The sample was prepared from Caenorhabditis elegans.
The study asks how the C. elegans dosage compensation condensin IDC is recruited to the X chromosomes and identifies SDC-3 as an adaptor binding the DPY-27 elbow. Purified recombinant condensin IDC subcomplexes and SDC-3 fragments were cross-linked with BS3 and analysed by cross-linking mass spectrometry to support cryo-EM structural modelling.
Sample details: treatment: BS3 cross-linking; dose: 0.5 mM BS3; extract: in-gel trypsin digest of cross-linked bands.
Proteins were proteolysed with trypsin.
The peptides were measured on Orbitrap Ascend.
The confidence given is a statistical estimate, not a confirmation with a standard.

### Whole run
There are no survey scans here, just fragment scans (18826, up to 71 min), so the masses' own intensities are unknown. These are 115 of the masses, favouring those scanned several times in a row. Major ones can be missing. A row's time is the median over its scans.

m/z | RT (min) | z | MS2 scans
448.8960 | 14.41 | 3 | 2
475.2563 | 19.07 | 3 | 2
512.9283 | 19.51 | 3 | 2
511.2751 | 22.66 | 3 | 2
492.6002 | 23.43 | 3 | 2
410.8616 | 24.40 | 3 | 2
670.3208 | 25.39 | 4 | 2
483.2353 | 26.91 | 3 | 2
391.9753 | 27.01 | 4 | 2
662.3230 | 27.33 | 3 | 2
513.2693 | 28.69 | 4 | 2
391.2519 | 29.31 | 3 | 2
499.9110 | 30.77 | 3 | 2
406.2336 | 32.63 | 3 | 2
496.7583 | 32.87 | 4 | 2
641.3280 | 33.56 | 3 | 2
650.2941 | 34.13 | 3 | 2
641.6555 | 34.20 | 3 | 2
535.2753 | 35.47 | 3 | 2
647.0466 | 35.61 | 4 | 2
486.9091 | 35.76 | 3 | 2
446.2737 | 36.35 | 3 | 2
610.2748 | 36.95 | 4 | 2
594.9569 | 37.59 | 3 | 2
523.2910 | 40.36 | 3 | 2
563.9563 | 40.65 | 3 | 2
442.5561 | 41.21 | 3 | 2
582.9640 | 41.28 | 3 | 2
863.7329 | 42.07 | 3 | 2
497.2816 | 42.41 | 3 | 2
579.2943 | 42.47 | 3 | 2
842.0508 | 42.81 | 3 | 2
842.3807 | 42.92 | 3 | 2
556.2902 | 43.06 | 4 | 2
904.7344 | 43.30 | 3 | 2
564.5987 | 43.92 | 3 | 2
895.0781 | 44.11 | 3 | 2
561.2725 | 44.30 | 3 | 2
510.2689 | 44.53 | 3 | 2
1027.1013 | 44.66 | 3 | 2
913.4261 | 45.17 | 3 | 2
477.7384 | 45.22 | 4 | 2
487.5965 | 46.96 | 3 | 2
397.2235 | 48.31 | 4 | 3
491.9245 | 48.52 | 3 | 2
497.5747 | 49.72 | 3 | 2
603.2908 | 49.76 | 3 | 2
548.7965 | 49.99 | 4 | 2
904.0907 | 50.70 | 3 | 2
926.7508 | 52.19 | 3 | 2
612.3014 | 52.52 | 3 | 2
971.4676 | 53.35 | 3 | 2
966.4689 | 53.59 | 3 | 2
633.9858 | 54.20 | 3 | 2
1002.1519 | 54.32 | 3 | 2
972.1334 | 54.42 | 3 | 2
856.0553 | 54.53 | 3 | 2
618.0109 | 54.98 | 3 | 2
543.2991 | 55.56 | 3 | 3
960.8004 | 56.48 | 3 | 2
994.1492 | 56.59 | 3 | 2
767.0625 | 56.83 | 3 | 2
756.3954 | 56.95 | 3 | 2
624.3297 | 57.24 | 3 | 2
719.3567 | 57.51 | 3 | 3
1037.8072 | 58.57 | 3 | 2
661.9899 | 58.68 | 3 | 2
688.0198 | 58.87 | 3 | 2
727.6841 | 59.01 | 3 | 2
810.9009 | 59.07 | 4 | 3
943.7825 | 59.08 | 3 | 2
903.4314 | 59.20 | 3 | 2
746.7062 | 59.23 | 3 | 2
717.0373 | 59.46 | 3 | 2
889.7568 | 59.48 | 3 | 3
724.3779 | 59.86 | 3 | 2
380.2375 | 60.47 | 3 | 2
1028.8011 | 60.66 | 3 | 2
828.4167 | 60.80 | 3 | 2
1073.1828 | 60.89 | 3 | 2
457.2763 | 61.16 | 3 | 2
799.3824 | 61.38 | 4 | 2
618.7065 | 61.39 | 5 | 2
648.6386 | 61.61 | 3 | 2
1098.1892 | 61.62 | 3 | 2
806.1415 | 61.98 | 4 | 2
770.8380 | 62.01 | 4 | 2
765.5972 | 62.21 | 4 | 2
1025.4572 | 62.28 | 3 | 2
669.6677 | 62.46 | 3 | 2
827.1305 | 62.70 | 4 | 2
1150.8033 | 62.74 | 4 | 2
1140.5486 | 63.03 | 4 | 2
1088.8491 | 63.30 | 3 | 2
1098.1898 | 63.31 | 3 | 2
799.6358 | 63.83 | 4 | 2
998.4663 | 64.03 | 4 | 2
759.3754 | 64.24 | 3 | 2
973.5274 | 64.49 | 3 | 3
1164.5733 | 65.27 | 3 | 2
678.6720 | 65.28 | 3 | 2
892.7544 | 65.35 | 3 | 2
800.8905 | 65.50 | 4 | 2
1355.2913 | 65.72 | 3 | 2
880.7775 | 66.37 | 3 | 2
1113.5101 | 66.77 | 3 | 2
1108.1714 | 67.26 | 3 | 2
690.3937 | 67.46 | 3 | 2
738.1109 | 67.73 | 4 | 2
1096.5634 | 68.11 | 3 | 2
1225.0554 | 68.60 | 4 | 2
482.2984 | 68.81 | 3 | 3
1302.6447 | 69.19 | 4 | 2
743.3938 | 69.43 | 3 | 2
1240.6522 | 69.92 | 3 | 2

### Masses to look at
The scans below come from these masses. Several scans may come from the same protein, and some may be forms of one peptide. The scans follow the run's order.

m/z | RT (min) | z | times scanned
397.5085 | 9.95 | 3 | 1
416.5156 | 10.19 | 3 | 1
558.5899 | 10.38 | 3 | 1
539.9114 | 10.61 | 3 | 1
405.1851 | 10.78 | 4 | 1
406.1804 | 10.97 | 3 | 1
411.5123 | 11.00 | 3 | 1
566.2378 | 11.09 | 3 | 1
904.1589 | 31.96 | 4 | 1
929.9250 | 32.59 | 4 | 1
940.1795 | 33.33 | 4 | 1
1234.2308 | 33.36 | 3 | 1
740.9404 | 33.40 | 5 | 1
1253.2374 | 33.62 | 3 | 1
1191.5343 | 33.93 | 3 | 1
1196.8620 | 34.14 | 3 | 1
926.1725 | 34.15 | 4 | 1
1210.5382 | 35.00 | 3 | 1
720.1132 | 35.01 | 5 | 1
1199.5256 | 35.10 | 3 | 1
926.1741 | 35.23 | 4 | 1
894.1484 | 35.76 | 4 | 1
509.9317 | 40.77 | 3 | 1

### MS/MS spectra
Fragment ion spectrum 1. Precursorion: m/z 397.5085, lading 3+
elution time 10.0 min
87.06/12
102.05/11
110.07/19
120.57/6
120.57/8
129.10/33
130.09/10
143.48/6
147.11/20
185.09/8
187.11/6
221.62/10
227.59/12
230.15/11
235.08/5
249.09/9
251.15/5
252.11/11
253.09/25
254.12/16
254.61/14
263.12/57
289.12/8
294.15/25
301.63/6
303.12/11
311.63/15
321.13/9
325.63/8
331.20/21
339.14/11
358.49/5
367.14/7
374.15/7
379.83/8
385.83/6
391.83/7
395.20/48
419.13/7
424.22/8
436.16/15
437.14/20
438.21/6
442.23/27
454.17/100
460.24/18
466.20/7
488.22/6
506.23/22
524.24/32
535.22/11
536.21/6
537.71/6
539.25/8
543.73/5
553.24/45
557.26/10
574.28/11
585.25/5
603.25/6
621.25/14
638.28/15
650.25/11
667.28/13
Match: SNHDVNETM[Oxidation]K
Estimated probability: 0.99
Close rivals: -
Assigned peaks: 147.11 y1 | 294.15 y2 | 395.20 y3 | 524.24 y4 | 638.28 y5 | 339.14 b3 | 454.17 b4 | 227.59 b4++ | 553.24 b5 | 667.28 b6 | 129.10 y1-H2O | 130.09 y1-NH3 | 230.15 y2-CH4SO | 331.20 y3-CH4SO | 460.24 y4-CH4SO | 506.23 y4-H2O | 574.28 y5-CH4SO | 621.25 y5-NH3 | 543.73 y9-NH3++ | 321.13 b3-H2O | 436.16 b4-H2O | 437.14 b4-NH3 | 535.22 b5-H2O | 536.21 b5-NH3 | 650.25 b6-NH3 | 325.63 b6-NH3++ | 391.83 parent-NH3+++ | 249.09 int TM[Oxidation] | 252.11 int NH | 253.09 int HD | 367.14 int NHD | 466.20 int NHDV | 87.06 imm(N) | 102.05 imm(E) | 110.07 imm(H)

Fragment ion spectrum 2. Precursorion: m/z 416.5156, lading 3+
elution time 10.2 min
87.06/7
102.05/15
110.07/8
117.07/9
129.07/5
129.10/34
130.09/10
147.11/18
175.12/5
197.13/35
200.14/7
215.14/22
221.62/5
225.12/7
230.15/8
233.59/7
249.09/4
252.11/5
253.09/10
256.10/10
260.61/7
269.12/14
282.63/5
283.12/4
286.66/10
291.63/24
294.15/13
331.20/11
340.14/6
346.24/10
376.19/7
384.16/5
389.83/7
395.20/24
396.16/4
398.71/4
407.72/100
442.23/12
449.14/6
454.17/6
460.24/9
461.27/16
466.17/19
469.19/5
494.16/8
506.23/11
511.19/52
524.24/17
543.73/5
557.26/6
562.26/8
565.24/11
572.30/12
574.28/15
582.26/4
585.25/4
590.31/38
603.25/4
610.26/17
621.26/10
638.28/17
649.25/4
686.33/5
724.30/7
Against scan 1, the neutral mass is about 57.02 Da heavier. Shared peaks include that scan's y1, y2, y3, y4 and y5. Shifted by that mass, divided by the ion's charge: scan 1's b3 to 396.16, b4 to 511.19, b4++ to 256.10, b5 to 610.26, b6 to 724.30.
Match: [Carbamidomethyl]-SNHDVNETM[Oxidation]K
Estimated probability: 0.55
Close rivals: SNH[Carbamidomethyl]DVNETM[Oxidation]K 0.15; none of these 0.30
Positional isomers that this scan does not fully resolve.
Assigned peaks (top candidate): 147.11 y1 | 294.15 y2 | 395.20 y3 | 524.24 y4 | 638.28 y5 | 396.16 b3 | 511.19 b4 | 256.10 b4++ | 610.26 b5 | 724.30 b6 | 129.10 y1-H2O | 130.09 y1-NH3 | 230.15 y2-CH4SO | 331.20 y3-CH4SO | 460.24 y4-CH4SO | 506.23 y4-H2O | 574.28 y5-CH4SO | 621.26 y5-NH3 | 543.73 y9-NH3++ | 494.16 b4-NH3 | 117.07 a1 | 582.26 a5 | 87.06 imm(N) | 102.05 imm(E) | 110.07 imm(H)

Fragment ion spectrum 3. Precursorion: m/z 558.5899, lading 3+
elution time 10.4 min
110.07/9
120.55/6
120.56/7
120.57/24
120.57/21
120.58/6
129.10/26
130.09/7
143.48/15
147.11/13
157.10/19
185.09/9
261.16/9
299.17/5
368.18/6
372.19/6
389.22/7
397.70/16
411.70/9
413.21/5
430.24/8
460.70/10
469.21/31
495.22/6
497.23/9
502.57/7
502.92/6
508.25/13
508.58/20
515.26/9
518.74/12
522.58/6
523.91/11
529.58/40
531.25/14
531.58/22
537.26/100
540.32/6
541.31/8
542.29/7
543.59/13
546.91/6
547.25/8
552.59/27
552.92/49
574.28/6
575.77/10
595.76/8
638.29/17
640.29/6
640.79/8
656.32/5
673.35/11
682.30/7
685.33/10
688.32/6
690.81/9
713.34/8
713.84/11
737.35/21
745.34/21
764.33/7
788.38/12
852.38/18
Against scan 1, this peptide measures about 483.24 Da heavier. Shared peaks include that scan's y1 and y5. Shifted by that mass, divided by the ion's charge: that scan's b4++ to 469.21 (b8++ here).
Match: SPNK[Carbamidomethyl]SNHDVNETM[Oxidation]K
Estimated probability: 0.90
Close rivals: -
Assigned peaks: 147.11 y1 | 638.29 y5 | 737.35 y6 | 852.38 y7 | 495.22 y8++ | 595.76 y10++ | 688.32 y11++ | 745.34 y12++ | 497.23 y12+++ | 529.58 y13+++ | 185.09 b2 | 685.33 b6 | 411.70 b7++ | 469.21 b8++ | 518.74 b9++ | 575.77 b10++ | 640.29 b11++ | 690.81 b12++ | 764.33 b13++ | 129.10 y1-H2O | 130.09 y1-NH3 | 574.28 y5-CH4SO | 673.35 y6-CH4SO | 788.38 y7-CH4SO | 656.32 y11-CH4SO++ | 713.34 y12-CH4SO++ | 460.70 b8-NH3++ | 682.30 b12-NH3++ | 157.10 a2 | 537.26 parent-CH4SO+++ | 552.59 parent-H2O+++ | 552.92 parent-NH3+++ | 110.07 imm(H) | 640.79 b11++ isotope | 713.84 y12-CH4SO++ isotope

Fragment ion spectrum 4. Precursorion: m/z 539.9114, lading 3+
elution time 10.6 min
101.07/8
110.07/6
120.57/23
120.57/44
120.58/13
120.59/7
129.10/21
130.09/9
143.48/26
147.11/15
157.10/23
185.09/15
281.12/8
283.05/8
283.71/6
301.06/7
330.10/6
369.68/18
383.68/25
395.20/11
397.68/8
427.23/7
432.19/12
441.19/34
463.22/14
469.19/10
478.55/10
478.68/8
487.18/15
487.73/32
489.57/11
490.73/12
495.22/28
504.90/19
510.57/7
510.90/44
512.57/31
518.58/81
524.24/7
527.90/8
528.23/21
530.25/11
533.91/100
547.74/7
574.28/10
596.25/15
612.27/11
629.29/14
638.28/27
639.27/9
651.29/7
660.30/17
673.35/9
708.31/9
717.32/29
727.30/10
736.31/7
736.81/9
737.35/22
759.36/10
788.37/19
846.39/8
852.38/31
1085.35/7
Compared with scan 3, this peptide measures about 56.04 Da lighter. Recurring here: that scan's b2, y1, y5, y6, y7 and y8++. Shifted by that mass, divided by the ion's charge: scan 3's b6 to 629.29, b7++ to 383.68, b8++ to 441.19, b9++ to 490.73, b10++ to 547.74.
Match: SPNKSN[Deamidated]HDVNETM[Oxidation]K
Estimated probability: 0.98
Close rivals: -
Assigned peaks: 147.11 y1 | 395.20 y3 | 524.24 y4 | 638.28 y5 | 737.35 y6 | 852.38 y7 | 495.22 y8++ | 596.25 y10++ | 660.30 y11++ | 717.32 y12++ | 478.55 y12+++ | 510.90 y13+++ | 185.09 b2 | 427.23 b4 | 629.29 b6 | 383.68 b7++ | 441.19 b8++ | 490.73 b9++ | 547.74 b10++ | 612.27 b11++ | 736.31 b13++ | 129.10 y1-H2O | 130.09 y1-NH3 | 574.28 y5-CH4SO | 673.35 y6-CH4SO | 788.37 y7-CH4SO | 463.22 y8-CH4SO++ | 651.29 y11-H2O++ | 708.31 y12-H2O++ | 281.12 b3-H2O | 432.19 b8-H2O++ | 727.30 b13-H2O++ | 157.10 a2 | 518.58 parent-CH4SO+++ | 533.91 parent-H2O+++ | 110.07 imm(H) | 736.81 b13++ isotope

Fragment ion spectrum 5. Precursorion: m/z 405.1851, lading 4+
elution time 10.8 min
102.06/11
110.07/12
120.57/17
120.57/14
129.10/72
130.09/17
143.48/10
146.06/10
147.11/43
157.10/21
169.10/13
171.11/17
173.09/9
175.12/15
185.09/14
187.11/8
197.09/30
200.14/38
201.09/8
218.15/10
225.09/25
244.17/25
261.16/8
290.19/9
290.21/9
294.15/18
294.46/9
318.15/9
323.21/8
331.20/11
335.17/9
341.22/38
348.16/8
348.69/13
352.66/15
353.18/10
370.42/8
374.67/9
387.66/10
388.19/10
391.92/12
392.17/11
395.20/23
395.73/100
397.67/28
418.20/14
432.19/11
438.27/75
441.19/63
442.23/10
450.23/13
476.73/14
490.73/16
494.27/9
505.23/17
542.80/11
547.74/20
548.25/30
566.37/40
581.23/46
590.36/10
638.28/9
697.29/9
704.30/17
Match: SPNKSN[Deamidated]HDVNETM[Oxidation]K
Estimated probability: 0.45
Close rivals: SPN[Deamidated]KSNHDVNETM[Oxidation]K 0.45
Positional isomers that this scan does not fully resolve.
Assigned peaks (top candidate): 147.11 y1 | 294.15 y2 | 395.20 y3 | 638.28 y5 | 185.09 b2 | 441.19 b8++ | 294.46 b8+++ | 490.73 b9++ | 547.74 b10++ | 129.10 y1-H2O | 130.09 y1-NH3 | 331.20 y3-CH4SO | 374.67 b7-H2O++ | 432.19 b8-H2O++ | 157.10 a2 | 102.06 imm(E) | 110.07 imm(H)

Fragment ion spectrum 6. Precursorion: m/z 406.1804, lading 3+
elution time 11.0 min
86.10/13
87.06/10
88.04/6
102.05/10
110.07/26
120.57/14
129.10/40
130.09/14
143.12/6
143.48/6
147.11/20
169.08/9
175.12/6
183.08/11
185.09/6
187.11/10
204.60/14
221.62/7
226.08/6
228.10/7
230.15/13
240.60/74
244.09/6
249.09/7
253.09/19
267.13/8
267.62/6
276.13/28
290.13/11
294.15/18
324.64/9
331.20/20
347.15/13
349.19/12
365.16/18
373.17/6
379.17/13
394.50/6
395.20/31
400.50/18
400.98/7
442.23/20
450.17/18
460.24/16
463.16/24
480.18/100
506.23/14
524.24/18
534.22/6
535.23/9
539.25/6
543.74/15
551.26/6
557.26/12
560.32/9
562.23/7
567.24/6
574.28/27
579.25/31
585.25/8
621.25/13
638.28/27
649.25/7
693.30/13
Against scan 1, this peptide measures about 26.02 Da heavier. Recurring here: scan 1's y1, y2, y3, y4 and y5. Moved by the same mass, divided by the ion's charge: scan 1's b3 to 365.16, b4 to 480.18, b4++ to 240.60, b5 to 579.25, b6 to 693.30.
Match: [Delta:H(2)C(2)]-SNHDVNETM[Oxidation]K
Estimated probability: 0.90
Close rivals: -
Assigned peaks: 147.11 y1 | 294.15 y2 | 395.20 y3 | 524.24 y4 | 638.28 y5 | 228.10 b2 | 365.16 b3 | 183.08 b3++ | 480.18 b4 | 240.60 b4++ | 579.25 b5 | 290.13 b5++ | 693.30 b6 | 347.15 b6++ | 129.10 y1-H2O | 130.09 y1-NH3 | 230.15 y2-CH4SO | 331.20 y3-CH4SO | 460.24 y4-CH4SO | 506.23 y4-H2O | 574.28 y5-CH4SO | 621.25 y5-NH3 | 463.16 b4-NH3 | 562.23 b5-NH3 | 551.26 a5 | 400.50 parent-NH3+++ | 226.08 int NE-H2O | 244.09 int NE | 249.09 int TM[Oxidation] | 253.09 int HD | 87.06 imm(N) | 88.04 imm(D) | 102.05 imm(E) | 110.07 imm(H)

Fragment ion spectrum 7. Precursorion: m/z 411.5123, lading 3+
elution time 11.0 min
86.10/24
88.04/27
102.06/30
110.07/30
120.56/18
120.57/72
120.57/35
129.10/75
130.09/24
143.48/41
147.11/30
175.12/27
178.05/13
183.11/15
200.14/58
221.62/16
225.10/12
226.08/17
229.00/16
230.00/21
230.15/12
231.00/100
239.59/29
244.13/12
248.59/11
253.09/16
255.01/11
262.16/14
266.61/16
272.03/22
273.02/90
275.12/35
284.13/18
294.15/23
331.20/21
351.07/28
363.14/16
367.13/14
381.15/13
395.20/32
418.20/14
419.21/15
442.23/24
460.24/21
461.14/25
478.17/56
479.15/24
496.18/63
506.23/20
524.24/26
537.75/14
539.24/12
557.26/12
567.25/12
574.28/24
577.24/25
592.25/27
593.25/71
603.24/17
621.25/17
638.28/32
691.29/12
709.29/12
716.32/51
Compared with scan 1, this peptide measures about 42.01 Da heavier. Recurring here: scan 1's y1, y2, y3, y4 and y5. Shifted by that mass, divided by the ion's charge: that scan's b3 to 381.15, b4 to 496.18, b4++ to 248.59, b6 to 709.29.
Match: [Acetyl]-SNHDVNETM[Oxidation]K
Estimated probability: 0.90
Close rivals: -
Assigned peaks: 147.11 y1 | 294.15 y2 | 395.20 y3 | 524.24 y4 | 638.28 y5 | 381.15 b3 | 496.18 b4 | 248.59 b4++ | 709.29 b6 | 129.10 y1-H2O | 130.09 y1-NH3 | 230.15 y2-CH4SO | 331.20 y3-CH4SO | 460.24 y4-CH4SO | 506.23 y4-H2O | 574.28 y5-CH4SO | 621.25 y5-NH3 | 226.08 b2-H2O | 363.14 b3-H2O | 478.17 b4-H2O | 479.15 b4-NH3 | 239.59 b4-H2O++ | 577.24 b5-H2O | 102.06 a1 | 367.13 int NHD | 88.04 imm(D) | 110.07 imm(H)

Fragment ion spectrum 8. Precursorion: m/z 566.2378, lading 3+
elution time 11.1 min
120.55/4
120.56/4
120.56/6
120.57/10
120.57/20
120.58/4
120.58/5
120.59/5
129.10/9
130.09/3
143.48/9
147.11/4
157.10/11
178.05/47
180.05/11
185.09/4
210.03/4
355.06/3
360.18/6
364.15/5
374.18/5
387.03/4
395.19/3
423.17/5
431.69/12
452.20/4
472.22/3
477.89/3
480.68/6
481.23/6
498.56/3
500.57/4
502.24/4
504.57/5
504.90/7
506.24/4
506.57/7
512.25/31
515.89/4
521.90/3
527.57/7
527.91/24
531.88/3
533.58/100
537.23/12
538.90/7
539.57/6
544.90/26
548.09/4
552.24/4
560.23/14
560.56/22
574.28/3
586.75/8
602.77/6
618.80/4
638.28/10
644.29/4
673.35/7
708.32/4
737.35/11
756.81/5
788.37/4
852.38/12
Relative to scan 3, this peptide measures about 22.94 Da heavier. Recurring here: scan 3's b2, y1, y5, y6 and y7. Moved by the same mass, divided by the ion's charge: that scan's b7++ to 423.17, b8++ to 480.68, y12++ to 756.81, y13+++ to 537.23.
Match: SPNKS[Phospho]NHDVNETM[Oxidation]K
Estimated probability: 0.98
Close rivals: -
Assigned peaks: 147.11 y1 | 395.19 y3 | 638.28 y5 | 737.35 y6 | 852.38 y7 | 552.24 y9++ | 756.81 y12++ | 537.23 y13+++ | 185.09 b2 | 423.17 b7++ | 480.68 b8++ | 129.10 y1-H2O | 130.09 y1-NH3 | 574.28 y5-CH4SO | 673.35 y6-CH4SO | 788.37 y7-CH4SO | 586.75 y10-H3PO4++ | 374.18 b7-H3PO4++ | 431.69 b8-H3PO4++ | 481.23 b9-H3PO4++ | 602.77 b11-H3PO4++ | 157.10 a2 | 533.58 parent-H3PO4+++ | 544.90 parent-CH4SO+++ | 560.23 parent-H2O+++ | 560.56 parent-NH3+++

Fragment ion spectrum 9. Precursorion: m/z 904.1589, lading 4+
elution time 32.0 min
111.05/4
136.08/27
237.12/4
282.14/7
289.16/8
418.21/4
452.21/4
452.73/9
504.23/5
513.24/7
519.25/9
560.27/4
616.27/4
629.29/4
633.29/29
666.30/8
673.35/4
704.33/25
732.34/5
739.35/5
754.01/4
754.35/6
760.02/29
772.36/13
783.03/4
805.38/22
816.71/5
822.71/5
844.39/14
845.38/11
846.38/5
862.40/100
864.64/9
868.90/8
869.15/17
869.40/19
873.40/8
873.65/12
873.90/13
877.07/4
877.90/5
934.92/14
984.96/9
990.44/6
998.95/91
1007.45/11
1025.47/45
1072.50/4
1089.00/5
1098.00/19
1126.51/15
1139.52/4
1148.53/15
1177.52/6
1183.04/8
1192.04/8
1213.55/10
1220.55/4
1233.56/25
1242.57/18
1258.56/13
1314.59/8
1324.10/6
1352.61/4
Match: [Carbamidomethyl]-ALTEMPDYQAADERPNNQPTTSTYGTANTENR
Estimated probability: 0.15
Close rivals: ALTEMPD[Carbamidomethyl]YQAADERPNNQPTTSTYGTANTENR 0.05; ALTE[Carbamidomethyl]MPDYQAADERPNNQPTTSTYGTANTENR 0.05; none of these 0.75
Positional isomers that this scan does not fully resolve.
Assigned peaks (top candidate): 289.16 y2 | 418.21 y3 | 519.25 y4 | 633.29 y5 | 704.33 y6 | 805.38 y7 | 862.40 y8 | 1025.47 y9 | 513.24 y9++ | 1126.51 y10 | 1213.55 y11 | 1314.59 y12 | 877.90 y16++ | 934.92 y17++ | 1177.52 b10 | 873.40 b15++ | 616.27 y5-NH3 | 844.39 y8-H2O | 845.38 y8-NH3 | 1007.45 y9-H2O | 504.23 y9-H2O++ | 868.90 y16-H2O++ | 1192.04 b21-H2O++ | 136.08 imm(Y) | 873.90 b15++ isotope

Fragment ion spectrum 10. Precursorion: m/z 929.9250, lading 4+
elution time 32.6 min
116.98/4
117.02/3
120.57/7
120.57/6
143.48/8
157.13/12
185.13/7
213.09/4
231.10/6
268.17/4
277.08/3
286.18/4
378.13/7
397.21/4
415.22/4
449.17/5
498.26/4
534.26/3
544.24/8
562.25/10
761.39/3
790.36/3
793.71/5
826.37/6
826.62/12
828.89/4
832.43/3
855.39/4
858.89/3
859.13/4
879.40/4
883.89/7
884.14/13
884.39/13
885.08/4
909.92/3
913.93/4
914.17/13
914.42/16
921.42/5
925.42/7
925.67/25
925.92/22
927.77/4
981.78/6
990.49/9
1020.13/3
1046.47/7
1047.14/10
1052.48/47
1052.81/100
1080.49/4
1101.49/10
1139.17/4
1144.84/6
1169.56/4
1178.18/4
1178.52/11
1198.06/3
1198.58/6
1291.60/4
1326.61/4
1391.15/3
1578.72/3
Match: ALTEM[Oxidation]PDYQAADERPNNQP[Oxidation]TTSTYGTANTENRK
Estimated probability: 0.30
Close rivals: none of these 0.70
Assigned peaks: 761.39 y6 | 832.43 y7 | 990.49 y9 | 828.89 y15++ | 1198.06 y21++ | 1326.61 y24++ | 981.78 y26+++ | 1020.13 y27+++ | 1052.48 y28+++ | 1101.49 y29+++ | 1178.18 y31+++ | 883.89 y31++++ | 185.13 b2 | 286.18 b3 | 415.22 b4 | 562.25 b5 | 268.17 b3-H2O | 397.21 b4-H2O | 498.26 b5-CH4SO | 544.24 b5-H2O | 157.13 a2 | 534.26 a5 | 913.93 parent-CH4SO++++ | 925.42 parent-H2O++++ | 925.67 parent-NH3++++ | 378.13 int TEM[Oxidation] | 884.14 y31++++ isotope | 884.39 y31++++ 2nd isotope | 914.17 parent-CH4SO++++ isotope | 914.42 parent-CH4SO++++ 2nd isotope | 925.92 parent-NH3++++ isotope | 1052.81 y28+++ isotope | 1178.52 y31+++ isotope

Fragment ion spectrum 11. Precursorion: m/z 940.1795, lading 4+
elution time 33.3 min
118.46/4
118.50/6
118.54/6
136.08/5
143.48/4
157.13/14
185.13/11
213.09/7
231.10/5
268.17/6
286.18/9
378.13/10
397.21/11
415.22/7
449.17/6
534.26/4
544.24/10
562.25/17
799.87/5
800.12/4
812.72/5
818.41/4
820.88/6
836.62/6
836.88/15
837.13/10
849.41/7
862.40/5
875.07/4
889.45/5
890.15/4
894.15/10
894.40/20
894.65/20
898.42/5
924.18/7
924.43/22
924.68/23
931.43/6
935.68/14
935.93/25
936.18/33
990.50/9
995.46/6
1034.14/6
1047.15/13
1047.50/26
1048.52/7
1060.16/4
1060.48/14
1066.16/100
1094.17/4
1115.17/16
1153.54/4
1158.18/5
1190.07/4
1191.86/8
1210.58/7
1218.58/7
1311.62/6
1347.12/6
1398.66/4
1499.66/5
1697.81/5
Match: ALTEM[Oxidation]PDYQAADERPNNQPTTSTYGTANTE[Carbamidomethyl]NRK
Estimated probability: 0.30
Close rivals: ALTEM[Oxidation]PDYQAADERPNNQPTTSTYGTANTENRK[Carbamidomethyl] 0.10; none of these 0.60
Positional isomers that this scan does not fully resolve.
Assigned peaks (top candidate): 818.41 y6 | 889.45 y7 | 990.50 y8 | 1210.58 y10 | 1398.66 y12 | 534.26 y14+++ | 1697.81 y15 | 849.41 y15++ | 1218.58 y21++ | 812.72 y21+++ | 1347.12 y24++ | 898.42 y24+++ | 995.46 y26+++ | 1066.16 y28+++ | 1115.17 y29+++ | 1158.18 y30+++ | 1191.86 y31+++ | 894.15 y31++++ | 185.13 b2 | 286.18 b3 | 415.22 b4 | 562.25 b5 | 268.17 b3-H2O | 397.21 b4-H2O | 544.24 b5-H2O | 157.13 a2 | 924.18 parent-CH4SO++++ | 935.68 parent-H2O++++ | 935.93 parent-NH3++++ | 213.09 int PD | 231.10 int TE | 378.13 int TEM[Oxidation] | 136.08 imm(Y) | 894.40 y31++++ isotope | 894.65 y31++++ 2nd isotope | 924.43 parent-CH4SO++++ isotope | 924.68 parent-CH4SO++++ 2nd isotope | 936.18 parent-NH3++++ isotope

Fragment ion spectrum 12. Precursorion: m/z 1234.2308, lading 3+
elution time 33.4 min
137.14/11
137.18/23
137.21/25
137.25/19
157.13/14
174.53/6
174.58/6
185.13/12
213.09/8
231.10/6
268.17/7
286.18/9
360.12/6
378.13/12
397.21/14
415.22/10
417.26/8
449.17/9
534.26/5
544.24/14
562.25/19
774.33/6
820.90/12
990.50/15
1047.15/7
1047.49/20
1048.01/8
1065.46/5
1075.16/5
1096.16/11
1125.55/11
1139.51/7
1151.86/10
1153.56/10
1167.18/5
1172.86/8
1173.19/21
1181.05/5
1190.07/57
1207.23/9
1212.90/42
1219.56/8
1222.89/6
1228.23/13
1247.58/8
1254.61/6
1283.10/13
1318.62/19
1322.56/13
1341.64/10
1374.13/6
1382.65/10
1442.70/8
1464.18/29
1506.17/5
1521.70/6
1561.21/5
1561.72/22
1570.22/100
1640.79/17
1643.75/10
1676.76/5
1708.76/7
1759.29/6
Match: ALTEM[Oxidation]PDYQAADERPNNQPTTSTYGTANTENRK
Estimated probability: 0.99
Close rivals: -
Assigned peaks: 417.26 y3 | 990.50 y9 | 1153.56 y10 | 1254.61 y11 | 1341.64 y12 | 1442.70 y13 | 1640.79 y15 | 820.90 y15++ | 1047.49 y19++ | 1125.55 y20++ | 1190.07 y21++ | 1247.58 y22++ | 1283.10 y23++ | 1318.62 y24++ | 1382.65 y25++ | 1464.18 y26++ | 1521.70 y27++ | 1570.22 y28++ | 1643.75 y29++ | 1172.86 y31+++ | 185.13 b2 | 286.18 b3 | 415.22 b4 | 562.25 b5 | 774.33 b7 | 1065.46 b9 | 1322.56 b12 | 1374.13 y25-NH3++ | 1561.21 y28-H2O++ | 1561.72 y28-NH3++ | 268.17 b3-H2O | 397.21 b4-H2O | 544.24 b5-H2O | 157.13 a2 | 534.26 a5 | 1212.90 parent-CH4SO+++ | 1228.23 parent-H2O+++ | 213.09 int PD | 231.10 int TE | 360.12 int M[Oxidation]PD | 378.13 int TEM[Oxidation] | 1173.19 y31+++ isotope

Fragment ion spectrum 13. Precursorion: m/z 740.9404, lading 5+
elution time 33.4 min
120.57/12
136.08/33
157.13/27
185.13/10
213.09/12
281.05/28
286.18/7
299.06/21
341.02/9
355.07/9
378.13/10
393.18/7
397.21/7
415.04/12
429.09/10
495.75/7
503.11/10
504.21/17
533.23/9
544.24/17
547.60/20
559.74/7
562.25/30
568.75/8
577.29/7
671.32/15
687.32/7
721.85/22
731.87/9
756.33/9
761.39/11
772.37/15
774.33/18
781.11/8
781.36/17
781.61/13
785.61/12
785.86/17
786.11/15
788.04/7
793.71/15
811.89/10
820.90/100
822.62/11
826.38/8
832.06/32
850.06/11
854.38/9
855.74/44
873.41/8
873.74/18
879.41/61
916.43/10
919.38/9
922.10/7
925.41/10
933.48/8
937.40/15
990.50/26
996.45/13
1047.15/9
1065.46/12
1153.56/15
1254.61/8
Same neutral mass as scan 12, at another charge and at about the same time. Shared peaks include that scan's b3, b5, b7, b9, y9, y10, y11 and y15++.
Match: ALTEM[Oxidation]PDYQAADERPNNQPTTSTYGTANTENRK
Estimated probability: 0.99
Close rivals: -
Assigned peaks: 761.39 y6 | 933.48 y8 | 990.50 y9 | 495.75 y9++ | 1153.56 y10 | 577.29 y10++ | 1254.61 y11 | 671.32 y12++ | 721.85 y13++ | 772.37 y14++ | 820.90 y15++ | 547.60 y15+++ | 793.71 y21+++ | 832.06 y22+++ | 855.74 y23+++ | 879.41 y24+++ | 922.10 y25+++ | 1047.15 y28+++ | 185.13 b2 | 286.18 b3 | 562.25 b5 | 774.33 b7 | 937.40 b8 | 1065.46 b9 | 811.89 y15-H2O++ | 397.21 b4-H2O | 544.24 b5-H2O | 756.33 b7-H2O | 919.38 b8-H2O | 157.13 a2 | 213.09 int PD | 378.13 int TEM[Oxidation] | 393.18 int YGTA | 504.21 int PDYQ | 136.08 imm(Y)

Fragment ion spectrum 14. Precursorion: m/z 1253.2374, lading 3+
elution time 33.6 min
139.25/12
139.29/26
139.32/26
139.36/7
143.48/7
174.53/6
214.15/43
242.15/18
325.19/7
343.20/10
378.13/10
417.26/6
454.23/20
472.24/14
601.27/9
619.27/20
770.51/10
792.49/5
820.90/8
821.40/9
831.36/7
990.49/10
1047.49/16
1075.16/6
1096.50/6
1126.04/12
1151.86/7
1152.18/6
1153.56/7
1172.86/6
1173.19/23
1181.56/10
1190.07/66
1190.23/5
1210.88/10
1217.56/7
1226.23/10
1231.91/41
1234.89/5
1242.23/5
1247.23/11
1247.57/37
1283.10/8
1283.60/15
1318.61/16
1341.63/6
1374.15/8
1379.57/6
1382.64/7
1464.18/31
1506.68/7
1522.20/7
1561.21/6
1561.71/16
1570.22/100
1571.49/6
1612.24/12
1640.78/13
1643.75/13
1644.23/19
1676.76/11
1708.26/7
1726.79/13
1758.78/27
Relative to scan 12, the neutral mass is about 57.02 Da heavier. Recurring here: that scan's y22++, y23++, y24++, y25++, y26++, y28++, y29++ and y31+++. Shifted by that mass: that scan's b2 to 242.15, b3 to 343.20, b4 to 472.24, b5 to 619.27, b7 to 831.36.
Match: [Carbamidomethyl]-ALTEM[Oxidation]PDYQAADERPNNQPTTSTYGTANTENRK
Estimated probability: 0.75
Close rivals: none of these 0.25
Assigned peaks: 417.26 y3 | 990.49 y9 | 1153.56 y10 | 1341.63 y12 | 1640.78 y15 | 820.90 y15++ | 1047.49 y19++ | 1190.07 y21++ | 1247.57 y22++ | 1283.10 y23++ | 1318.61 y24++ | 1382.64 y25++ | 1464.18 y26++ | 1570.22 y28++ | 1643.75 y29++ | 1708.26 y30++ | 1758.78 y31++ | 1172.86 y31+++ | 242.15 b2 | 343.20 b3 | 472.24 b4 | 619.27 b5 | 831.36 b7 | 1379.57 b12 | 1181.56 y21-NH3++ | 1374.15 y25-NH3++ | 1561.21 y28-H2O++ | 1561.71 y28-NH3++ | 1726.79 y31-CH4SO++ | 325.19 b3-H2O | 454.23 b4-H2O | 601.27 b5-H2O | 214.15 a2 | 1231.91 parent-CH4SO+++ | 1247.23 parent-H2O+++ | 378.13 int TEM[Oxidation] | 821.40 y15++ isotope | 1173.19 y31+++ isotope | 1283.60 y23++ isotope

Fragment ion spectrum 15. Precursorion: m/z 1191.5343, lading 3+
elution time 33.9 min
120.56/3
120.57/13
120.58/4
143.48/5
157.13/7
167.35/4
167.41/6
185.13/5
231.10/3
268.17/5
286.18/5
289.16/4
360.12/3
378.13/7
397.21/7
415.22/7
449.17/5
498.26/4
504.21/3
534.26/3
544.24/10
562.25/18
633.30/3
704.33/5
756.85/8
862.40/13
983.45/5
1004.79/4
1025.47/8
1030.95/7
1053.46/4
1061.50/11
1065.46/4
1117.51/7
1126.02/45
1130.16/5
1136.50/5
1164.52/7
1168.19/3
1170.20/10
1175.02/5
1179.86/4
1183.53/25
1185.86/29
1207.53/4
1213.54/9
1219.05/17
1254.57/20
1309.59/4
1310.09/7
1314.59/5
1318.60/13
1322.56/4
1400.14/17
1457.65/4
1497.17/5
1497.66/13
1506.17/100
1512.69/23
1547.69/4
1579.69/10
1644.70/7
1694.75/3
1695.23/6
Relative to scan 13, this peptide measures about 128.08 Da lighter. The peaks in common include scan 13's b2, b3, b5 and b9. Shifted by that mass, divided by the ion's charge: that scan's y6 to 633.30 (y5 here), y9 to 862.40 (y8 here), y10 to 1025.47 (y9 here), y15++ to 756.85 (y14++ here).
Match: ALTEM[Oxidation]PDYQAADERPNNQPTTSTYGTANTENR
Estimated probability: 0.99
Close rivals: -
Assigned peaks: 289.16 y2 | 633.30 y5 | 704.33 y6 | 862.40 y8 | 1025.47 y9 | 1213.54 y11 | 1314.59 y12 | 1512.69 y14 | 756.85 y14++ | 983.45 y18++ | 1061.50 y19++ | 1126.02 y20++ | 1183.53 y21++ | 1219.05 y22++ | 1254.57 y23++ | 1318.60 y24++ | 1400.14 y25++ | 1457.65 y26++ | 1506.17 y27++ | 1579.69 y28++ | 1694.75 y30++ | 1130.16 y30+++ | 185.13 b2 | 286.18 b3 | 415.22 b4 | 562.25 b5 | 1065.46 b9 | 1136.50 b10 | 1207.53 b11 | 1322.56 b12 | 1030.95 b18++ | 1117.51 y20-NH3++ | 1175.02 y21-NH3++ | 1309.59 y24-H2O++ | 1310.09 y24-NH3++ | 1497.17 y27-H2O++ | 1497.66 y27-NH3++ | 1547.69 y28-CH4SO++ | 268.17 b3-H2O | 397.21 b4-H2O | 498.26 b5-CH4SO | 544.24 b5-H2O | 157.13 a2 | 534.26 a5 | 1170.20 parent-CH4SO+++ | 1185.86 parent-NH3+++ | 231.10 int TE | 360.12 int M[Oxidation]PD | 378.13 int TEM[Oxidation] | 504.21 int PDYQ

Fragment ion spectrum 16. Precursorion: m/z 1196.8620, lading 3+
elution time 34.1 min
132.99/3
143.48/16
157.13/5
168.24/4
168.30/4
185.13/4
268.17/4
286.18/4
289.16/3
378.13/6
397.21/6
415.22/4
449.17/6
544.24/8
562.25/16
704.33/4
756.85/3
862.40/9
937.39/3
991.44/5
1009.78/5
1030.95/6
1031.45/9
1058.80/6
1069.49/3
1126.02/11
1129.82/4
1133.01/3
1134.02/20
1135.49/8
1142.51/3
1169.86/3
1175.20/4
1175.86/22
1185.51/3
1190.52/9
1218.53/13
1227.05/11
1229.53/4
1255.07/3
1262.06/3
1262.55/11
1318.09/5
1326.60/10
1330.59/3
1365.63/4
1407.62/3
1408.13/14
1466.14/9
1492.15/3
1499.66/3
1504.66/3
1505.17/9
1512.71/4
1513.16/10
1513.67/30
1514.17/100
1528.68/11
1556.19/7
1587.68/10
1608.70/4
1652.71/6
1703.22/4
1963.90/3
Match: no reliable match

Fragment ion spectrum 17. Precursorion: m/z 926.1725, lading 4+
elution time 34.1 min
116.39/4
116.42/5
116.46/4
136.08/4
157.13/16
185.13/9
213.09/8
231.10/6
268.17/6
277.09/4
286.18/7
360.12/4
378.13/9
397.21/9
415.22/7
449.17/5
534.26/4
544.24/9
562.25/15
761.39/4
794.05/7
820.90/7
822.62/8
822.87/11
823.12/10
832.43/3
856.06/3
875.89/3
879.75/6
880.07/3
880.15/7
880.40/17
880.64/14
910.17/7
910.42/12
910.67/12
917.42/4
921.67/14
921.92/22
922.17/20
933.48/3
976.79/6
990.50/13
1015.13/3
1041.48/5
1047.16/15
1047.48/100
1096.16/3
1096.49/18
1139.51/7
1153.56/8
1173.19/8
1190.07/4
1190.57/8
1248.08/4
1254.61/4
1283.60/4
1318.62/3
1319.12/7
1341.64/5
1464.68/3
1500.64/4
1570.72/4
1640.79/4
Match: ALTEM[Oxidation]PDYQAADERPNN[Deamidated]QPTTSTYGTANTENRK
Estimated probability: 0.35
Close rivals: ALTEM[Oxidation]PDYQAADERPN[Deamidated]NQPTTSTYGTANTENRK 0.35; ALTEM[Oxidation]PDYQAADERPNNQ[Deamidated]PTTSTYGTANTENRK 0.20
Positional isomers that this scan does not fully resolve.
Assigned peaks (top candidate): 761.39 y6 | 832.43 y7 | 933.48 y8 | 990.50 y9 | 1153.56 y10 | 1254.61 y11 | 1341.64 y12 | 1640.79 y15 | 820.90 y15++ | 1190.57 y21++ | 794.05 y21+++ | 1248.08 y22++ | 1283.60 y23++ | 856.06 y23+++ | 1319.12 y24++ | 879.75 y24+++ | 1464.68 y26++ | 976.79 y26+++ | 1015.13 y27+++ | 1570.72 y28++ | 1047.48 y28+++ | 1096.49 y29+++ | 1139.51 y30+++ | 1173.19 y31+++ | 880.15 y31++++ | 185.13 b2 | 286.18 b3 | 415.22 b4 | 562.25 b5 | 268.17 b3-H2O | 397.21 b4-H2O | 544.24 b5-H2O | 157.13 a2 | 534.26 a5 | 910.17 parent-CH4SO++++ | 921.67 parent-H2O++++ | 921.92 parent-NH3++++ | 213.09 int PD | 231.10 int TE | 277.09 int EM[Oxidation] | 360.12 int M[Oxidation]PD | 378.13 int TEM[Oxidation] | 136.08 imm(Y) | 880.40 y31++++ isotope | 880.64 y31++++ 2nd isotope | 910.42 parent-CH4SO++++ isotope | 910.67 parent-CH4SO++++ 2nd isotope | 922.17 parent-NH3++++ isotope

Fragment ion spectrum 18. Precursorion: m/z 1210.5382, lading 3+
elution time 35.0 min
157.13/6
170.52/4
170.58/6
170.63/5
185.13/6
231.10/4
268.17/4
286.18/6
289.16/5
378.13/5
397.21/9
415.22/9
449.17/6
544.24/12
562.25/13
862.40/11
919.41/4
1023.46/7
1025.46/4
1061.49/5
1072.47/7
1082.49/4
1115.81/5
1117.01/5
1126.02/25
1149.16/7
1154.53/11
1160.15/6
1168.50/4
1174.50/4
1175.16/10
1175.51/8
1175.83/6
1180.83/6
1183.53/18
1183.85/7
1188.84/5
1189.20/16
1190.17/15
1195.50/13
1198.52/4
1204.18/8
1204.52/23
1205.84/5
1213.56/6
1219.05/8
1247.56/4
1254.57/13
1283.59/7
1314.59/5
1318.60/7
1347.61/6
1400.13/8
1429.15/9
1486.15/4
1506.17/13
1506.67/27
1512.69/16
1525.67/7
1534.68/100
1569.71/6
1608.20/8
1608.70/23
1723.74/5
Against scan 15, this peptide measures about 57.01 Da heavier. Recurring here: scan 15's y14, y19++, y20++, y21++, y22++, y23++, y24++ and y25++. Moved by the same mass, divided by the ion's charge: that scan's y26++ to 1486.15, y27++ to 1534.68, y28++ to 1608.20, y30+++ to 1149.16.
Match: ALTEM[Oxidation]PD[Carbamidomethyl]YQAADERPNNQPTTSTYGTANTENR
Estimated probability: 0.90
Close rivals: -
Assigned peaks: 289.16 y2 | 862.40 y8 | 1025.46 y9 | 1213.56 y11 | 1314.59 y12 | 1512.69 y14 | 1061.49 y19++ | 1126.02 y20++ | 1183.53 y21++ | 1219.05 y22++ | 1254.57 y23++ | 1318.60 y24++ | 1400.13 y25++ | 1486.15 y26++ | 1534.68 y27++ | 1608.20 y28++ | 1149.16 y30+++ | 185.13 b2 | 286.18 b3 | 415.22 b4 | 562.25 b5 | 1117.01 y20-H2O++ | 1525.67 y27-H2O++ | 268.17 b3-H2O | 397.21 b4-H2O | 544.24 b5-H2O | 1175.51 b10-H2O | 157.13 a2 | 231.10 int TE | 378.13 int TEM[Oxidation] | 1608.70 y28++ isotope

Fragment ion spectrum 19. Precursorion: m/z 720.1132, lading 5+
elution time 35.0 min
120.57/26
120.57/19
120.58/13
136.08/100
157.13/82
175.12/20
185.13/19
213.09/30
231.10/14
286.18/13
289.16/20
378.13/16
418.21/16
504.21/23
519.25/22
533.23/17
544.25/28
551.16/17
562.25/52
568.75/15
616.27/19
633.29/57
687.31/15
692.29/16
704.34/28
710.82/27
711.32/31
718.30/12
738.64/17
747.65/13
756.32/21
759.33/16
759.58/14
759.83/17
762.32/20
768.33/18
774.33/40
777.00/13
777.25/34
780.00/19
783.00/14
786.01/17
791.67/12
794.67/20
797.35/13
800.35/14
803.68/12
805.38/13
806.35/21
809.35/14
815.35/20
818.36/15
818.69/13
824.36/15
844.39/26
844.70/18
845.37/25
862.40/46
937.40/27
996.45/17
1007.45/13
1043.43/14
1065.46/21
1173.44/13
Match: ALTEM[Oxidation]PDYQAADERPNNQPTTSTYGTANTENR, carrying an aluminium ion in place of three protons (+23.958 Da) at an undetermined site
Estimated probability: 0.40
Close rivals: none of these 0.60
Assigned peaks: 175.12 y1 | 289.16 y2 | 418.21 y3 | 519.25 y4 | 633.29 y5 | 704.34 y6 | 805.38 y7 | 862.40 y8 | 797.35 y21+++ | 844.70 y23+++ | 185.13 b2 | 286.18 b3 | 562.25 b5 | 774.33 b7 | 937.40 b8 | 1065.46 b9 | 616.27 y5-NH3 | 844.39 y8-H2O | 845.37 y8-NH3 | 1007.45 y9-H2O | 544.25 b5-H2O | 756.32 b7-H2O | 157.13 a2 | 213.09 int PD | 231.10 int TE | 378.13 int TEM[Oxidation] | 504.21 int PDYQ | 136.08 imm(Y)

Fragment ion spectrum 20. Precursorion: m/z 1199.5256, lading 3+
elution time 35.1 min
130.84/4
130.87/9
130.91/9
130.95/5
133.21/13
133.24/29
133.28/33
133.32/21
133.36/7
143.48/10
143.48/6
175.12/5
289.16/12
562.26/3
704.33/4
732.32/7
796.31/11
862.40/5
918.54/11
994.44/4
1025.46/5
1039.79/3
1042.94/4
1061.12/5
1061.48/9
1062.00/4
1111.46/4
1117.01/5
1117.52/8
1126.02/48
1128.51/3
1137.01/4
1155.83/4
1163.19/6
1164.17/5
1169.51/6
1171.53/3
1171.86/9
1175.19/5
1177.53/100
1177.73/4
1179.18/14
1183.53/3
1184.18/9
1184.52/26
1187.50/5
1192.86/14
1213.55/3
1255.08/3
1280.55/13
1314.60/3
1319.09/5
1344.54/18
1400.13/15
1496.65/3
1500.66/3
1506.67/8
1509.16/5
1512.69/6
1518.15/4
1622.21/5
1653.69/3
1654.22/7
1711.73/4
Match: ALTEM[Oxidation]PDYQAADERPNNQPTTSTYGTANTENR and an aluminium ion in place of three protons (+23.958 Da), position not fixed by the fragments
Estimated probability: 0.40
Close rivals: none of these 0.60
Assigned peaks: 175.12 y1 | 289.16 y2 | 704.33 y6 | 862.40 y8 | 1025.46 y9 | 1213.55 y11 | 1314.60 y12 | 1512.69 y14 | 1061.48 y19++ | 1126.02 y20++ | 1183.53 y21++ | 1400.13 y25++ | 1518.15 y27++ | 562.26 b5 | 1042.94 b18++ | 1711.73 b31++ | 1117.01 y20-H2O++ | 1117.52 y20-NH3++ | 1509.16 y27-H2O++

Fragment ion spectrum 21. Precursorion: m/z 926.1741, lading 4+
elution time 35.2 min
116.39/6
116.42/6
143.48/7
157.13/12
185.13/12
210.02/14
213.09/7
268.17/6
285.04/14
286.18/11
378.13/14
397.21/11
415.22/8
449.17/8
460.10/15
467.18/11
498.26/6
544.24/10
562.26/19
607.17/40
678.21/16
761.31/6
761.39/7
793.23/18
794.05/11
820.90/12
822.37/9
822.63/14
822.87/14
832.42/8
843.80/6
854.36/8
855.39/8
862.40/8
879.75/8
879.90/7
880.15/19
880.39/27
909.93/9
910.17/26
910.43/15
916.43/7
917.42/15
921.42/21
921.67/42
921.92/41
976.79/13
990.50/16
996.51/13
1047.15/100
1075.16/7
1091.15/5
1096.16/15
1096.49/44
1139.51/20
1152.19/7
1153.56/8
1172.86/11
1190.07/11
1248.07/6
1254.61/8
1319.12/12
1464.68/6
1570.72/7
Match: ALTEM[Oxidation]PDYQAADERPNN[Deamidated]QPTTSTYGTANTENRK
Estimated probability: 0.35
Close rivals: ALTEM[Oxidation]PDYQAADERPN[Deamidated]NQPTTSTYGTANTENRK 0.25; ALTEM[Oxidation]PDYQAADERPNNQ[Deamidated]PTTSTYGTANTENRK 0.15; none of these 0.25
Positional isomers that this scan does not fully resolve.
Assigned peaks (top candidate): 761.39 y6 | 832.42 y7 | 990.50 y9 | 1153.56 y10 | 1254.61 y11 | 820.90 y15++ | 794.05 y21+++ | 1248.07 y22++ | 1319.12 y24++ | 879.75 y24+++ | 1464.68 y26++ | 976.79 y26+++ | 1570.72 y28++ | 1096.49 y29+++ | 1139.51 y30+++ | 880.15 y31++++ | 185.13 b2 | 286.18 b3 | 415.22 b4 | 562.26 b5 | 268.17 b3-H2O | 397.21 b4-H2O | 498.26 b5-CH4SO | 544.24 b5-H2O | 157.13 a2 | 910.17 parent-CH4SO++++ | 921.67 parent-H2O++++ | 921.92 parent-NH3++++ | 378.13 int TEM[Oxidation] | 880.39 y31++++ isotope | 910.43 parent-CH4SO++++ isotope

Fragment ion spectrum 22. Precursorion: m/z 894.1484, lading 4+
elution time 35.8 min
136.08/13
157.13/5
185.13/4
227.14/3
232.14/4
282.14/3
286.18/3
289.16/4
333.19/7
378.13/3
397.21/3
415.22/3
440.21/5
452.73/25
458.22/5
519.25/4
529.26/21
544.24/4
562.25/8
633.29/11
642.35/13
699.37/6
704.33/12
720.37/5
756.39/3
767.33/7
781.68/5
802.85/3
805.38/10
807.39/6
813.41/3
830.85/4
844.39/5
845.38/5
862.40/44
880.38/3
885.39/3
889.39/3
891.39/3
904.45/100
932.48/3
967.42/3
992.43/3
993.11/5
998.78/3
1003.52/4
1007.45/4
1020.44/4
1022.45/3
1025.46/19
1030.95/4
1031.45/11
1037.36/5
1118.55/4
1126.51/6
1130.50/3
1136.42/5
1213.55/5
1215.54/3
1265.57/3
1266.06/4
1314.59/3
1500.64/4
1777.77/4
Match: ALTEM[Oxidation]PDYQAADERPN[Deamidated]NQPTTSTYGTANTENR
Estimated probability: 0.30
Close rivals: ALTEM[Oxidation]PDYQAADERPNN[Deamidated]QPTTSTYGTANTENR 0.30; ALTEM[Oxidation]PDYQ[Deamidated]AADERPNNQPTTSTYGTANTENR 0.20; none of these 0.20
Positional isomers that this scan does not fully resolve.
Assigned peaks (top candidate): 289.16 y2 | 519.25 y4 | 704.33 y6 | 805.38 y7 | 862.40 y8 | 1025.46 y9 | 1126.51 y10 | 1213.55 y11 | 1314.59 y12 | 185.13 b2 | 286.18 b3 | 415.22 b4 | 562.25 b5 | 967.42 b17++ | 1031.45 b18++ | 1130.50 b20++ | 844.39 y8-H2O | 845.38 y8-NH3 | 1007.45 y9-H2O | 397.21 b4-H2O | 544.24 b5-H2O | 1022.45 b18-H2O++ | 1266.06 b23-H2O++ | 157.13 a2 | 378.13 int TEM[Oxidation] | 136.08 imm(Y)

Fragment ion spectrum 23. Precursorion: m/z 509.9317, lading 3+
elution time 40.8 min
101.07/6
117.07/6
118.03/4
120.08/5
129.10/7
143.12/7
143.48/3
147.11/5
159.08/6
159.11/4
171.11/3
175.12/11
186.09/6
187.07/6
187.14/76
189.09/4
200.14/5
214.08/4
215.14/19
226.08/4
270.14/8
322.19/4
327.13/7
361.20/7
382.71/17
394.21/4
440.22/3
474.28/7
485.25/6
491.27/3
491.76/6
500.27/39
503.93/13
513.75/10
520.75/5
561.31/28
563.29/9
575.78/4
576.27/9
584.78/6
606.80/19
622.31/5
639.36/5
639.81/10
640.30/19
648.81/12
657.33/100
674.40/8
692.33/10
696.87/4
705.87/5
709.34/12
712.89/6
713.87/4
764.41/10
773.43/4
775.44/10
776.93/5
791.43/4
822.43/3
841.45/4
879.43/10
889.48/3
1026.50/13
Match: TLTSVFDYRSPNK
Estimated probability: 0.99
Close rivals: -
Assigned peaks: 147.11 y1 | 764.41 y6 | 382.71 y6++ | 879.43 y7 | 440.22 y7++ | 1026.50 y8 | 513.75 y8++ | 563.29 y9++ | 606.80 y10++ | 657.33 y11++ | 713.87 y12++ | 215.14 b2 | 129.10 y1-H2O | 648.81 y11-NH3++ | 187.14 a2 | 503.93 parent-H2O+++ | 189.09 int TS | 120.08 imm(F)

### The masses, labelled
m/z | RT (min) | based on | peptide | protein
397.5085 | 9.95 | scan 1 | SNHDVNETM[Oxidation]K | dpy-26
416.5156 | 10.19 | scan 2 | [Carbamidomethyl]-SNHDVNETM[Oxidation]K (uncertain) | dpy-26, if the peptide is right
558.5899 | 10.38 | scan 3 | SPNK[Carbamidomethyl]SNHDVNETM[Oxidation]K | dpy-26
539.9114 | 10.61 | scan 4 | SPNKSN[Deamidated]HDVNETM[Oxidation]K | dpy-26
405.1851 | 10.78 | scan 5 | SPNKSN[Deamidated]HDVNETM[Oxidation]K (site uncertain) | dpy-26
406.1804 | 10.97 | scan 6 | [Delta:H(2)C(2)]-SNHDVNETM[Oxidation]K | dpy-26
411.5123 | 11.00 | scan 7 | [Acetyl]-SNHDVNETM[Oxidation]K | dpy-26
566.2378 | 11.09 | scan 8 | SPNKS[Phospho]NHDVNETM[Oxidation]K | dpy-26
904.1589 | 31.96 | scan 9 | [Carbamidomethyl]-ALTEMPDYQAADERPNNQPTTSTYGTANTENR (only a guess) | dpy-26, if the peptide is right
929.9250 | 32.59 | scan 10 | ALTEM[Oxidation]PDYQAADERPNNQP[Oxidation]TTSTYGTANTENRK (only a guess) | dpy-26, if the peptide is right
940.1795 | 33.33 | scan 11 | ALTEM[Oxidation]PDYQAADERPNNQPTTSTYGTANTE[Carbamidomethyl]NRK (only a guess) | dpy-26, if the peptide is right
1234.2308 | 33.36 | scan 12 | ALTEM[Oxidation]PDYQAADERPNNQPTTSTYGTANTENRK | dpy-26
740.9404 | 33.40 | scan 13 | ALTEM[Oxidation]PDYQAADERPNNQPTTSTYGTANTENRK | dpy-26
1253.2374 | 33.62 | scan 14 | [Carbamidomethyl]-ALTEM[Oxidation]PDYQAADERPNNQPTTSTYGTANTENRK (uncertain) | dpy-26, if the peptide is right
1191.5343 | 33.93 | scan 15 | ALTEM[Oxidation]PDYQAADERPNNQPTTSTYGTANTENR | dpy-26
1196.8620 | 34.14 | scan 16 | no label | -
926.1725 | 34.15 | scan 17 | ALTEM[Oxidation]PDYQAADERPNN[Deamidated]QPTTSTYGTANTENRK (site uncertain) | dpy-26
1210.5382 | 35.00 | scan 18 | ALTEM[Oxidation]PD[Carbamidomethyl]YQAADERPNNQPTTSTYGTANTENR | dpy-26
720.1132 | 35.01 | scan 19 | ALTEM[Oxidation]PDYQAADERPNNQPTTSTYGTANTENR with an aluminium ion in place of three protons (+23.958 Da); the site is not settled (only a guess) | dpy-26, if the peptide is right
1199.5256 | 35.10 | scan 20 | ALTEM[Oxidation]PDYQAADERPNNQPTTSTYGTANTENR and an aluminium ion in place of three protons (+23.958 Da), position not fixed by the fragments (only a guess) | dpy-26, if the peptide is right
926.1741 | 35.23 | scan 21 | ALTEM[Oxidation]PDYQAADERPNN[Deamidated]QPTTSTYGTANTENRK (only a guess) | dpy-26, if the peptide is right
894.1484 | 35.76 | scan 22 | ALTEM[Oxidation]PDYQAADERPN[Deamidated]NQPTTSTYGTANTENR (only a guess) | dpy-26, if the peptide is right
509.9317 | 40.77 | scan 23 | TLTSVFDYRSPNK | dpy-26

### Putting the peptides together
- Scans 1, 3, 4, 5, 6, 7, 8, 12, 13, 15, 17, 18 and 23: 5 peptides of Condensin complex subunit dpy-26 (dpy-26, G5EGE9). These scans cover residues 1068-1123 of its 1263 residues. Scans 2, 9, 10, 11, 14, 19, 20, 21 and 22 may belong here too.